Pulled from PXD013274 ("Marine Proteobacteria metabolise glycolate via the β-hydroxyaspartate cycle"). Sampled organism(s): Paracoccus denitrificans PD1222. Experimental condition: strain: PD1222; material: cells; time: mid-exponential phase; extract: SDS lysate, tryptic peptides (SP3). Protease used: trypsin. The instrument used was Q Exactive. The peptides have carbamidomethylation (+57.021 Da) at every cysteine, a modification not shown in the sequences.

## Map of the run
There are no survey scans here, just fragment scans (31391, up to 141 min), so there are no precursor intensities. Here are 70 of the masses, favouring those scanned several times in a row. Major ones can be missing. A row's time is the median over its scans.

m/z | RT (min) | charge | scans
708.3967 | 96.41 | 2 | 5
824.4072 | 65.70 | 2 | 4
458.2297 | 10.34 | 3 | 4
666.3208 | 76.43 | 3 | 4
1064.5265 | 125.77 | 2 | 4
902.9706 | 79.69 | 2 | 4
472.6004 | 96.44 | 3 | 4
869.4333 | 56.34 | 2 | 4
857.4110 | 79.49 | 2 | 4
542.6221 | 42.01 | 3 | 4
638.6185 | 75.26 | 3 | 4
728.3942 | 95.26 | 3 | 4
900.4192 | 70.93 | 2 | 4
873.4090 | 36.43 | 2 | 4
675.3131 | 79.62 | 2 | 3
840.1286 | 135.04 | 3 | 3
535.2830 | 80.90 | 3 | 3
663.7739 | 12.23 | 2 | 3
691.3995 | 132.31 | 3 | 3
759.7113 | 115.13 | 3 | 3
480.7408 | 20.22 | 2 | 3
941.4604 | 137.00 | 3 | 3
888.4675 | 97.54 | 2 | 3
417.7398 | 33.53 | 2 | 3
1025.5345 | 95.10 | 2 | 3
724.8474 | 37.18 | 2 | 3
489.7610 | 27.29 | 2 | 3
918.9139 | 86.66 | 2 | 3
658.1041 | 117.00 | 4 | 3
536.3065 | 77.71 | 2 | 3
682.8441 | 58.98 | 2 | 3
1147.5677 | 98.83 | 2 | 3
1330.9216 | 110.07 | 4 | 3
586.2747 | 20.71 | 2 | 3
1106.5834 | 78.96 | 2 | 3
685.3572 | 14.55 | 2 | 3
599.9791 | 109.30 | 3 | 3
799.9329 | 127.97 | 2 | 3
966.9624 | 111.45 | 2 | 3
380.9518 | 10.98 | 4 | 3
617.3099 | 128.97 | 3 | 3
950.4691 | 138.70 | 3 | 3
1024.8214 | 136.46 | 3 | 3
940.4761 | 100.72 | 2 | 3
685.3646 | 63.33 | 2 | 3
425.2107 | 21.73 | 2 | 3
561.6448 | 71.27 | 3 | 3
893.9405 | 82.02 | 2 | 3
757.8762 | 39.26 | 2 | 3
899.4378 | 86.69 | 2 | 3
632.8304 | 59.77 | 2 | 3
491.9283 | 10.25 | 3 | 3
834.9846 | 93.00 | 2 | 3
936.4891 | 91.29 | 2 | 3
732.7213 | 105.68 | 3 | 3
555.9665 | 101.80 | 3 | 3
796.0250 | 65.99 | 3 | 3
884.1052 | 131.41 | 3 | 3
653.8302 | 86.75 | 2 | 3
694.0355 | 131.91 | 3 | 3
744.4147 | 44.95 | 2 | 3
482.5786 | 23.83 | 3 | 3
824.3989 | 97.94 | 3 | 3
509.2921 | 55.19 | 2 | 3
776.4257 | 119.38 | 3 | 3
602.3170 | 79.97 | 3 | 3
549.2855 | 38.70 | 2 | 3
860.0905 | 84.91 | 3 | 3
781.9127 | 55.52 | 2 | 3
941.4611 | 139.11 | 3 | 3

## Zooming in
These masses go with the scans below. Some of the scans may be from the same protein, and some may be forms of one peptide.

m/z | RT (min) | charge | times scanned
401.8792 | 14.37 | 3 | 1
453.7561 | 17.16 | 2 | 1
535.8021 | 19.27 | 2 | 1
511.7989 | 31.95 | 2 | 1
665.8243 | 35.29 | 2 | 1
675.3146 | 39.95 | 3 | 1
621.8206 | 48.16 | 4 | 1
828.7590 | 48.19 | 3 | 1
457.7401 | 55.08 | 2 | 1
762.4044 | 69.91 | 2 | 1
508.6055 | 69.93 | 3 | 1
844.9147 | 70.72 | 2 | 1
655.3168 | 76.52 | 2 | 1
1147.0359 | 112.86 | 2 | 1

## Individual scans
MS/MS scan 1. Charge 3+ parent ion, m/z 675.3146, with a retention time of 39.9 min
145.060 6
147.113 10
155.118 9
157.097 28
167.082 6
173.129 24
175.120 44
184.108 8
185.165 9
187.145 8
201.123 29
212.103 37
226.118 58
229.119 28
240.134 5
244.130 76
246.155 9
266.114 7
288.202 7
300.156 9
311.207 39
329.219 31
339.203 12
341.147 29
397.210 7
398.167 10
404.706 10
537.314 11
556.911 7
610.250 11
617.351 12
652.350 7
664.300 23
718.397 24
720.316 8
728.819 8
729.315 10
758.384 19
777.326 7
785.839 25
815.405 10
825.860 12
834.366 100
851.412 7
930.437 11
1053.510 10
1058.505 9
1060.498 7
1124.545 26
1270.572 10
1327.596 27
Putative IDs:
1. VGSIPNEGPDQDYDKYAR: high, 99%
Source protein: Phosphonate metabolism protein PhnM (Pden_4421, A1BAE1)
Identified fragments: int(GS) = 145.06, b2 = 157.10, int(SI-CO) = 173.13, y1 = 175.12, int(PN-CO) = 184.11, int(SI) = 201.12, int(PN) = 212.10, b3-H2O = 226.12, b3 = 244.13, y2 = 246.16, b4-H2O = 339.20, int(PNE) = 341.15, int(PNEG) = 398.17, y4 = 537.31, int(PNEGPD) = 610.25, y5 = 652.35, y11++ = 664.30, y12-NH3++ = 720.32, y12++ = 728.82, y12++ 13C = 729.32, y13-NH3++ = 777.33, y13++ = 785.84, y6 = 815.41, y14-NH3++ = 825.86, y14++ = 834.37, b9 = 851.41, y7 = 930.44, y8 = 1058.51, y10 = 1270.57, y11 = 1327.60

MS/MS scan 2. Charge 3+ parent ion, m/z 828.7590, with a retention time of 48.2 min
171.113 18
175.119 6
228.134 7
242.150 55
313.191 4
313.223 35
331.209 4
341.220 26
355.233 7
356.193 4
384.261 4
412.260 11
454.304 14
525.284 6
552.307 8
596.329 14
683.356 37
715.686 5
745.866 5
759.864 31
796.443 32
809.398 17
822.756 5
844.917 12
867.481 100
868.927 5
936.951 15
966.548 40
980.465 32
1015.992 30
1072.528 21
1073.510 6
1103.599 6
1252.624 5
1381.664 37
Putative IDs:
1. LGAVLASHDDTTAEHVALSAGHGVR: high, 99%
Source protein: Phosphonate metabolism protein PhnM (Pden_4421, A1BAE1)
Identified fragments: b2 = 171.11, y1 = 175.12, int(GAV) = 228.13, b3 = 242.15, a4 = 313.22, y3 = 331.21, b4 = 341.22, int(AVLA) = 355.23, b5 = 454.30, y5 = 525.28, y11++ = 552.31, y6 = 596.33, y7 = 683.36, b15++ = 759.86, y8 = 796.44, b16++ = 809.40, p-H2O+++ = 822.76, b17++ = 844.92, y9 = 867.48, y18++ = 936.95, y10 = 966.55, y19++ = 980.47, y20++ = 1015.99, y21++ = 1072.53, y11 = 1103.60, b13 = 1252.62, b14 = 1381.66

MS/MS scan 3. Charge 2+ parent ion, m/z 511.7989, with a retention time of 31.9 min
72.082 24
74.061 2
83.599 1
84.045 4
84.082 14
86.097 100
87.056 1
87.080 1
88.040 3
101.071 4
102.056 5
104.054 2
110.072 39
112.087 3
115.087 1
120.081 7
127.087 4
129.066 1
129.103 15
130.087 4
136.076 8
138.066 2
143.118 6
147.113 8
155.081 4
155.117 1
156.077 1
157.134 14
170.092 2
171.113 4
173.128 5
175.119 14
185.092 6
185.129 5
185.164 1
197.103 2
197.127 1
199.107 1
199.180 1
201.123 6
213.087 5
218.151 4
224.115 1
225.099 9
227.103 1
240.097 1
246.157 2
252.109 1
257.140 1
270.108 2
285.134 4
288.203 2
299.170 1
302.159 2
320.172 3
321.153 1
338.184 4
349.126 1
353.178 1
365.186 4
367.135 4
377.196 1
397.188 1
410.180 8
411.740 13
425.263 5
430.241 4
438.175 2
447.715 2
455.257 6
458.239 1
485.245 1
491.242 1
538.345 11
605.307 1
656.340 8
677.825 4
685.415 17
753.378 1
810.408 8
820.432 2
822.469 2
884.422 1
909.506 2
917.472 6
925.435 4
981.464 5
Putative IDs:
1. ISHFLHLR: high, 99%
Source protein: Phosphonate metabolism protein PhnM (Pden_4421, A1BAE1)
Identified fragments: imm(L/I) = 86.10, imm(H) = 110.07, imm(R-NH3) = 112.09, imm(F) = 120.08, a2 = 173.13, y1 = 175.12, int(SH-CO) = 197.10, b2 = 201.12, int(SH) = 225.10, int(HF-CO) = 257.14, int(HF) = 285.13, y2 = 288.20, b3-H2O = 320.17, b3 = 338.18, y6++ = 411.74, y3 = 425.26, y7++ = 455.26, y4 = 538.35, y5 = 685.42, y6 = 822.47, y7 = 909.51

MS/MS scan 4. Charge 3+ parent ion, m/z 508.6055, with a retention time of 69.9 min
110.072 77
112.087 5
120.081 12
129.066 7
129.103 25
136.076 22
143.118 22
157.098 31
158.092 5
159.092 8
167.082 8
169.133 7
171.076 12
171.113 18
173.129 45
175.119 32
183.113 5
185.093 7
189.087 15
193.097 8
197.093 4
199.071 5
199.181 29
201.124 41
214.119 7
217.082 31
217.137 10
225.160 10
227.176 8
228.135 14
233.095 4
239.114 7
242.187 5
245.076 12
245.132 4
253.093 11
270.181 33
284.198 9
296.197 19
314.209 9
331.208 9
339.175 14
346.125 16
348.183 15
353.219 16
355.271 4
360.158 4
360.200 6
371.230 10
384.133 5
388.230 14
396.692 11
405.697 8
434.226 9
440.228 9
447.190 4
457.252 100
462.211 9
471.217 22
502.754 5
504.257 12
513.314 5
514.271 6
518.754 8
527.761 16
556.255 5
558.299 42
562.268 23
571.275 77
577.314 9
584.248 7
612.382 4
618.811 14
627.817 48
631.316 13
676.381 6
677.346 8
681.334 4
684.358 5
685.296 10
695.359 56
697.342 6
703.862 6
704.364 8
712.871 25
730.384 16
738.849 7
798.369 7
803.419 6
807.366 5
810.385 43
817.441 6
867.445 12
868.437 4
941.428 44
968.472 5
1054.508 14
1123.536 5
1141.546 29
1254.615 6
Putative IDs:
1. VGIISLMDHTPGQR: high, 99%
Source protein: Phosphonate metabolism protein PhnM (Pden_4421, A1BAE1)
Identified fragments: imm(H) = 110.07, imm(R-NH3) = 112.09, a2 = 129.10, int(GI-CO) = 143.12, b2 = 157.10, y1-NH3 = 158.09, int(GI) = 171.11, int(IS-CO) = 173.13, y1 = 175.12, int(IS-H2O) = 183.11, int(II-CO) = 199.18, int(IS) = 201.12, int(LM-CO) = 217.14, int(II) = 227.18, int(HT) = 239.11, a3 = 242.19, int(LM) = 245.13, int(DH) = 253.09, b3 = 270.18, int(GII) = 284.20, int(IIS-H2O) = 296.20, int(IIS) = 314.21, y6-H2O++ = 339.18, y6++ = 348.18, int(LMD) = 360.16, y3 = 360.20, int(GIIS) = 371.23, int(MDH) = 384.13, y7-H2O++ = 396.69, y7++ = 405.70, y4-NH3 = 440.23, int(SLMD) = 447.19, y4 = 457.25, y8-H2O++ = 462.21, y8++ = 471.22, y9-H2O++ = 518.75, y9++ = 527.76, y5 = 558.30, y10-H2O++ = 562.27, y10++ = 571.28, y11-H2O++ = 618.81, y11++ = 627.82, y6-H2O = 677.35, y12++ = 684.36, y6 = 695.36, y13-H2O++ = 703.86, y13-NH3++ = 704.36, y13++ = 712.87, y7 = 810.39, y8 = 941.43, y9 = 1054.51, y10-H2O = 1123.54, y10 = 1141.55
Probably co-isolated: TDEMLGYLHDEVEHHVNEGGVR/5 at m/z 508.04, with b2 = 217.08, y3 = 331.21, b3 = 346.13, y4 = 388.23, y6 = 631.32, y7 = 730.38, y8 = 867.45

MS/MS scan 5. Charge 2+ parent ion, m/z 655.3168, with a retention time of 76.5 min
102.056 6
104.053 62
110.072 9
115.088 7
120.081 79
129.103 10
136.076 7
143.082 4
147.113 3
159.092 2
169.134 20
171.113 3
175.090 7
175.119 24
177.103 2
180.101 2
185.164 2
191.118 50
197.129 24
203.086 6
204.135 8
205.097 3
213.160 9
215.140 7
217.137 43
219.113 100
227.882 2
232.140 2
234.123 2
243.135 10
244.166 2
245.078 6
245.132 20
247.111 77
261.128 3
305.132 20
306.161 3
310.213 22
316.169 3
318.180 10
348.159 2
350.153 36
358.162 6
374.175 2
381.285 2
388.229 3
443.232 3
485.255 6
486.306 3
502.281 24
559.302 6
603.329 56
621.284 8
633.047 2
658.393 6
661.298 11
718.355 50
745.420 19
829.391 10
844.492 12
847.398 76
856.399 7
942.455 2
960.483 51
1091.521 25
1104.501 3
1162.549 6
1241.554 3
Putative IDs:
1. FAMLEDTPVMR: high, 99%
Source protein: Phosphonate metabolism protein PhnM (Pden_4421, A1BAE1)
Identified fragments: imm(E) = 102.06, imm(M) = 104.05, imm(F) = 120.08, int(PV-CO) = 169.13, int(AM-CO) = 175.09, y1 = 175.12, a2 = 191.12, int(PV) = 197.13, int(AM) = 203.09, int(LE-CO) = 215.14, int(ML-CO) = 217.14, b2 = 219.11, int(LE) = 243.14, int(ED) = 245.08, int(ML) = 245.13, y2 = 306.16, int(AML) = 316.17, b3 = 350.15, int(LED) = 358.16, int(MLE) = 374.18, y4-NH3 = 485.26, y4 = 502.28, y5 = 603.33, y6 = 718.36, y7-H2O = 829.39, y7 = 847.40, y8 = 960.48, y9 = 1091.52

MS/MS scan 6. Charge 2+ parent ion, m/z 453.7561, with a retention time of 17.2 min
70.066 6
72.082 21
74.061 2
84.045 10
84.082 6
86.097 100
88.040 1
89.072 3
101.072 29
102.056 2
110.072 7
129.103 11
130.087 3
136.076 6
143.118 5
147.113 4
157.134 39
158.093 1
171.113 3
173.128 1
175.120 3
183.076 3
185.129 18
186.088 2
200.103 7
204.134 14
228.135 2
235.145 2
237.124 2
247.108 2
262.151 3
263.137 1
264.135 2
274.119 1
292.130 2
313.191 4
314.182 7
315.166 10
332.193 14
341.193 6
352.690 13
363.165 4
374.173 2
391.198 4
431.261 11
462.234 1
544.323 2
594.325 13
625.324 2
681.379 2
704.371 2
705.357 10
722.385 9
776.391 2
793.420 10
Putative IDs:
1. LAQYVQGK: high, 99%
Source protein: Phosphonate metabolism protein PhnM (Pden_4421, A1BAE1)
Identified fragments: imm(V) = 72.08, imm(Q-NH3) = 84.05, imm(K-NH3) = 84.08, imm(L/I) = 86.10, imm(Q) = 101.07, y1-H2O = 129.10, y1-NH3 = 130.09, imm(Y) = 136.08, y1 = 147.11, a2 = 157.13, int(QG-CO) = 158.09, b2 = 185.13, int(QG) = 186.09, int(AQ) = 200.10, y2 = 204.13, int(VQ) = 228.14, int(YV-CO) = 235.15, int(YV) = 263.14, int(QY-CO) = 264.14, int(QY) = 292.13, b3 = 313.19, y3-H2O = 314.18, y3-NH3 = 315.17, y3 = 332.19, int(AQY) = 363.17, int(QYV) = 391.20, y4 = 431.26, int(AQYV) = 462.23, y5 = 594.33, y6-NH3 = 705.36, y6 = 722.39, y7-NH3 = 776.39, y7 = 793.42

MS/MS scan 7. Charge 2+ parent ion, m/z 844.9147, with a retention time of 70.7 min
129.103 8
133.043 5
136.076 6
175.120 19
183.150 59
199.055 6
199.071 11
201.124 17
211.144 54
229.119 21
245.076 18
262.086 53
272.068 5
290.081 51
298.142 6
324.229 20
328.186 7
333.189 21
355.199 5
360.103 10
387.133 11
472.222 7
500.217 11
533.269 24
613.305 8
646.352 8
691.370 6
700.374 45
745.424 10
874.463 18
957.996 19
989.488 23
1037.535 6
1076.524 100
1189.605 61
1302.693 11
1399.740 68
Putative IDs:
1. CEPLLSDEVIAEGTR: high, 99%
Source protein: DUF1449 family protein (Pden_4674, A1BB41)
Identified fragments: a1 = 133.04, y1 = 175.12, int(PL-CO) = 183.15, int(LS) = 201.12, int(PL) = 211.14, int(EV) = 229.12, int(DE) = 245.08, a2 = 262.09, b2-H2O = 272.07, b2 = 290.08, int(PLL) = 324.23, y3 = 333.19, b3 = 387.13, a4 = 472.22, b4 = 500.22, y5 = 533.27, b5 = 613.31, y6 = 646.35, y13-H2O++ = 691.37, y13++ = 700.37, y7 = 745.42, y8 = 874.46, y9 = 989.49, y10 = 1076.52, y11 = 1189.61, y12 = 1302.69, y13 = 1399.74

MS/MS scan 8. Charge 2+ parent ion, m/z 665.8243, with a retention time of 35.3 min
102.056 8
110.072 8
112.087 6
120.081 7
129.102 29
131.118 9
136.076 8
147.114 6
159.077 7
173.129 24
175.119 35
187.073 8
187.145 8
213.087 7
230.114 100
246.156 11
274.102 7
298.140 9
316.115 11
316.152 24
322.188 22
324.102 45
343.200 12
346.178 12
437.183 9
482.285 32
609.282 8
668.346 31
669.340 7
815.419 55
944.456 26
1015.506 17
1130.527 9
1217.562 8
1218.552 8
Putative IDs:
1. LSDAEFADHVAR: high, 99%
Source protein: Phosphonate metabolism protein PhnM (Pden_4421, A1BAE1)
Identified fragments: imm(E) = 102.06, imm(H) = 110.07, imm(R-NH3) = 112.09, imm(F) = 120.08, int(DA-CO) = 159.08, a2 = 173.13, y1 = 175.12, int(DA) = 187.07, y2 = 246.16, b3-H2O = 298.14, int(DAE) = 316.12, b3 = 316.15, y4 = 482.29, y11++ = 609.28, y6 = 668.35, y7 = 815.42, y8 = 944.46, y9 = 1015.51, y10 = 1130.53, y11 = 1217.56

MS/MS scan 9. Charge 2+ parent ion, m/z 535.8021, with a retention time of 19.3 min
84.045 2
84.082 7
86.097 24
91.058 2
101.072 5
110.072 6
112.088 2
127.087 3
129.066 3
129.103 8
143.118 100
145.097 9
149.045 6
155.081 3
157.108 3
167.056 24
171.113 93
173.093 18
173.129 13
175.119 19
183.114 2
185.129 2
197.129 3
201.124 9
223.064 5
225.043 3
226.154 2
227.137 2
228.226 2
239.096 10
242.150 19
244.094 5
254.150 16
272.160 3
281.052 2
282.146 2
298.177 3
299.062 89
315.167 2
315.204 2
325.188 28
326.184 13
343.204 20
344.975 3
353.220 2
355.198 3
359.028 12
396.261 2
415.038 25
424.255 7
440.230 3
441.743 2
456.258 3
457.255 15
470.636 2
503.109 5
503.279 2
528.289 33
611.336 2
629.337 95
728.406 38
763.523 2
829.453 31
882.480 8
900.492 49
Putative IDs:
1. AVATVTANPAR: high, 99%
Source protein: Phosphonate metabolism protein PhnM (Pden_4421, A1BAE1)
Identified fragments: imm(R-NH3) = 112.09, a2 = 143.12, int(AT-CO) = 145.10, int(AT-H2O) = 155.08, y1-H2O = 157.11, b2 = 171.11, int(AT) = 173.09, int(TV-CO) = 173.13, y1 = 175.12, int(TV-H2O) = 183.11, int(TV) = 201.12, b3 = 242.15, int(VAT-H2O) = 254.15, int(VAT) = 272.16, b4-H2O = 325.19, y3-NH3 = 326.18, b5-H2O = 424.26, y4-NH3 = 440.23, y9-H2O++ = 441.74, y4 = 457.26, y5 = 528.29, y6 = 629.34, y8 = 829.45, y9-H2O = 882.48, y9 = 900.49

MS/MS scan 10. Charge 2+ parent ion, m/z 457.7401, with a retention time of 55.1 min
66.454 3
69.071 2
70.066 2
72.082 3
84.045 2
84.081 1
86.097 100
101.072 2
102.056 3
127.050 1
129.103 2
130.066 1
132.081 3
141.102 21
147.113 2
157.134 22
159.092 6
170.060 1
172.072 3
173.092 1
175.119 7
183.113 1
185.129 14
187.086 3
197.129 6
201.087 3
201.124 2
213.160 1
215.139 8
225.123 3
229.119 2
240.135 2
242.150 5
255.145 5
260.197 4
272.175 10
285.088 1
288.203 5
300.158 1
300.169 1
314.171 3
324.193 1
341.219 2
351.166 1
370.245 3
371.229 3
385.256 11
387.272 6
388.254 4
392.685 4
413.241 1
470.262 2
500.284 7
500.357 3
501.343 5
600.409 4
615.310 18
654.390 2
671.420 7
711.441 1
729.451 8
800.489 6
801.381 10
Putative IDs:
1. IWDDLPR: high, 99%
Source protein: Phosphonate metabolism protein PhnM (Pden_4421, A1BAE1)
Identified fragments: imm(P) = 70.07, imm(L/I) = 86.10, imm(W) = 159.09, y1 = 175.12, int(DL-CO) = 201.12, int(DL) = 229.12, y2-NH3 = 255.15, y2 = 272.18, b2 = 300.17, y3 = 385.26, y6-NH3++ = 392.69, y4 = 500.28, y5 = 615.31, y6 = 801.38
Probably co-isolated: LAEVIQLK/2 at m/z 457.29, with y1 = 147.11, b2 = 185.13, y2 = 260.20, b3 = 314.17, y3 = 388.25, b4 = 413.24, y4 = 501.34, y5 = 600.41, y6 = 729.45, y7 = 800.49

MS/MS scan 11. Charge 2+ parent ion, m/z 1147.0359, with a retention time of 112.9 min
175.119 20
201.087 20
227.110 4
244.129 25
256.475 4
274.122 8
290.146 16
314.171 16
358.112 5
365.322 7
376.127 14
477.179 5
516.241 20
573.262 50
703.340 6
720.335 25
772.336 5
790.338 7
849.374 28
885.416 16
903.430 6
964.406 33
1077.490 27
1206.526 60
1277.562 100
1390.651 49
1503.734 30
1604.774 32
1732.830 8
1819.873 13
Putative IDs:
1. AEICSQTLLAELDEFGPEDR: high, 99%
Source protein: Phosphonate metabolism protein PhnM (Pden_4421, A1BAE1)
Identified fragments: y1 = 175.12, b2 = 201.09, int(IC) = 274.12, y2 = 290.15, b3 = 314.17, int(CSQ) = 376.13, int(CSQT) = 477.18, y4 = 516.24, y5 = 573.26, y6 = 720.34, b7-H2O = 772.34, b7 = 790.34, y7 = 849.37, b8-H2O = 885.42, b8 = 903.43, y8 = 964.41, y9 = 1077.49, y10 = 1206.53, y11 = 1277.56, y12 = 1390.65, y13 = 1503.73, y14 = 1604.77, y15 = 1732.83, y16 = 1819.87

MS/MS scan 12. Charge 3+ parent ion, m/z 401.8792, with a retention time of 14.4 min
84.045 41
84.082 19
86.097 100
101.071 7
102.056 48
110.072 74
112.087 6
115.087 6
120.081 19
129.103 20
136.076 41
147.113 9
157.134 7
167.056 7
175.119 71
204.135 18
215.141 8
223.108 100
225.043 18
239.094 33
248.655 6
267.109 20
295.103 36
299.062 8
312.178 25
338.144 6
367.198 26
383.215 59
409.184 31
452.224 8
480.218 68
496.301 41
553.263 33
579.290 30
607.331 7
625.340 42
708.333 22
Putative IDs:
1. HEAAAVEIAHR: high, 99%
Source protein: Phosphonate metabolism protein PhnM (Pden_4421, A1BAE1)
Identified fragments: imm(E-H2O) = 84.05, imm(L/I) = 86.10, imm(E) = 102.06, imm(H) = 110.07, imm(R-NH3) = 112.09, y1 = 175.12, y4++ = 248.66, b2 = 267.11, y2 = 312.18, b3 = 338.14, y3 = 383.22, b4 = 409.18, a5 = 452.22, b5 = 480.22, y4 = 496.30, b6 = 579.29, y5-H2O = 607.33, y5 = 625.34, b7 = 708.33

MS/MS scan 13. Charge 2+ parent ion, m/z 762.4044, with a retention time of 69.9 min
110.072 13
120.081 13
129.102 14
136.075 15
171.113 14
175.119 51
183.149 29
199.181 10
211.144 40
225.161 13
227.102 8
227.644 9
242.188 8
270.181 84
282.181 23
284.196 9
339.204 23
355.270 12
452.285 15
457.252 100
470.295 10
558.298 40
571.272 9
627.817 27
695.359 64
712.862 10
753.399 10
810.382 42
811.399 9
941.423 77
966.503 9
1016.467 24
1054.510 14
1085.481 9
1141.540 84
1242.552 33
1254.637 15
Same neutral mass as scan 4, at another charge and at about the same time. Recurring here: scan 4's y6, y7, y8, y9, y10, y10++, y11++ and y13++.
Putative IDs:
1. VGIISLMDHTPGQR: high, 99%
Source protein: Phosphonate metabolism protein PhnM (Pden_4421, A1BAE1)
Identified fragments: imm(H) = 110.07, a2 = 129.10, int(GI) = 171.11, y1 = 175.12, a3 = 242.19, b3 = 270.18, int(GII) = 284.20, b5-H2O = 452.29, y4 = 457.25, b5 = 470.30, y5 = 558.30, y10++ = 571.27, y11++ = 627.82, y6 = 695.36, y13++ = 712.86, p-H2O++ = 753.40, y7 = 810.38, y8 = 941.42, b9 = 966.50, y9 = 1054.51, y10 = 1141.54, y11 = 1254.64

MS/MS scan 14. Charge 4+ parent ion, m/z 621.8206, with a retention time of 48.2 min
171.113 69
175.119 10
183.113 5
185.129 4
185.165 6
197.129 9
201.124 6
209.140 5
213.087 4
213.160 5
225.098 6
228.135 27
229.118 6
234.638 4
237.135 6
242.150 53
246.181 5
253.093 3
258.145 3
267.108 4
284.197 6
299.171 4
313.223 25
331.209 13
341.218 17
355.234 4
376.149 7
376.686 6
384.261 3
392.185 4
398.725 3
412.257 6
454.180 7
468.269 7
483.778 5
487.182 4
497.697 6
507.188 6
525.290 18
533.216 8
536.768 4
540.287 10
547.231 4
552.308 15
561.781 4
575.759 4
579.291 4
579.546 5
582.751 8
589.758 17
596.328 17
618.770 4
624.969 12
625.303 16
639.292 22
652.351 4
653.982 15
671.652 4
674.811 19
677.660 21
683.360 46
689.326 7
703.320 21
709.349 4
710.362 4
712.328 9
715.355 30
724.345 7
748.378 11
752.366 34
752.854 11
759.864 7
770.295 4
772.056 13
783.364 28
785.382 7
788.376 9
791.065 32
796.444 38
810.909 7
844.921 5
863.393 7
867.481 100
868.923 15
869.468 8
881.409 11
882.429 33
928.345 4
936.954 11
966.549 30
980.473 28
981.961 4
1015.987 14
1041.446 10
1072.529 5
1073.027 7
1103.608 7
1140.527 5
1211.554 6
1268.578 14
Same neutral mass as scan 2, in a different charge state and at about the same time. The peaks in common include scan 2's y8, y9, y10, y11, y11++, y18++, y20++ and y21++.
Putative IDs:
1. LGAVLASHDDTTAEHVALSAGHGVR: high, 99%
Source protein: Phosphonate metabolism protein PhnM (Pden_4421, A1BAE1)
Identified fragments: b2 = 171.11, y1 = 175.12, int(LS-H2O) = 183.11, int(LA) = 185.13, int(VL-CO) = 185.17, int(LS) = 201.12, int(HV-CO) = 209.14, int(VL) = 213.16, int(SH) = 225.10, int(GAV) = 228.14, y4++ = 234.64, int(HV) = 237.14, b3 = 242.15, int(HD) = 253.09, int(EH) = 267.11, int(AVL) = 284.20, a4 = 313.22, y3 = 331.21, b4 = 341.22, int(AVLA) = 355.23, y8++ = 398.73, y4 = 468.27, y10++ = 483.78, y5 = 525.29, y11++ = 552.31, y23++++ = 579.29, y23++++ 13C = 579.55, y6 = 596.33, y18+++ = 624.97, y18+++ 13C = 625.30, y13++ = 652.35, y19+++ = 653.98, y20+++ = 677.66, y7 = 683.36, y21+++ = 715.36, y22+++ = 748.38, b15++ = 759.86, y23+++ = 772.06, y24+++ = 791.07, y8 = 796.44, y16++ = 810.91, b17++ = 844.92, y9 = 867.48, y18++ = 936.95, y10 = 966.55, y20++ = 1015.99, y21++ = 1072.53, y21++ 13C = 1073.03, y11 = 1103.61

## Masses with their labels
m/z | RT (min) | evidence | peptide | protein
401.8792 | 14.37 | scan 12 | HEAAAVEIAHR | Phosphonate metabolism protein PhnM (A1BAE1)
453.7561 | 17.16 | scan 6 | LAQYVQGK | Phosphonate metabolism protein PhnM (A1BAE1)
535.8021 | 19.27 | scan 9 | AVATVTANPAR | Phosphonate metabolism protein PhnM (A1BAE1)
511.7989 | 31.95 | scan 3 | ISHFLHLR | Phosphonate metabolism protein PhnM (A1BAE1)
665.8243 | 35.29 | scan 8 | LSDAEFADHVAR | Phosphonate metabolism protein PhnM (A1BAE1)
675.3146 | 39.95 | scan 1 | VGSIPNEGPDQDYDKYAR | Phosphonate metabolism protein PhnM (A1BAE1)
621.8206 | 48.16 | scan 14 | LGAVLASHDDTTAEHVALSAGHGVR | Phosphonate metabolism protein PhnM (A1BAE1)
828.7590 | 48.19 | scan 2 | LGAVLASHDDTTAEHVALSAGHGVR | Phosphonate metabolism protein PhnM (A1BAE1)
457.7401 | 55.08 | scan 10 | IWDDLPR | Phosphonate metabolism protein PhnM (A1BAE1)
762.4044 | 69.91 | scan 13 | VGIISLMDHTPGQR | Phosphonate metabolism protein PhnM (A1BAE1)
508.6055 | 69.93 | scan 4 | VGIISLMDHTPGQR | Phosphonate metabolism protein PhnM (A1BAE1)
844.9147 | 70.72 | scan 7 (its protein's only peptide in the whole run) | CEPLLSDEVIAEGTR | DUF1449 family protein (A1BB41) (rests on one peptide)
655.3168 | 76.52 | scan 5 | FAMLEDTPVMR | Phosphonate metabolism protein PhnM (A1BAE1)
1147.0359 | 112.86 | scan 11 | AEICSQTLLAELDEFGPEDR | Phosphonate metabolism protein PhnM (A1BAE1)

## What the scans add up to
- Scans 1, 2, 3, 4, 5, 6, 8, 9, 10, 11, 12, 13 and 14: 11 peptides of Phosphonate metabolism protein PhnM (Pden_4421, A1BAE1). These scans cover residues 101-118, 135-176, 184-191, 194-205, 217-252, 323-340 and 361-371 of its 380 residues.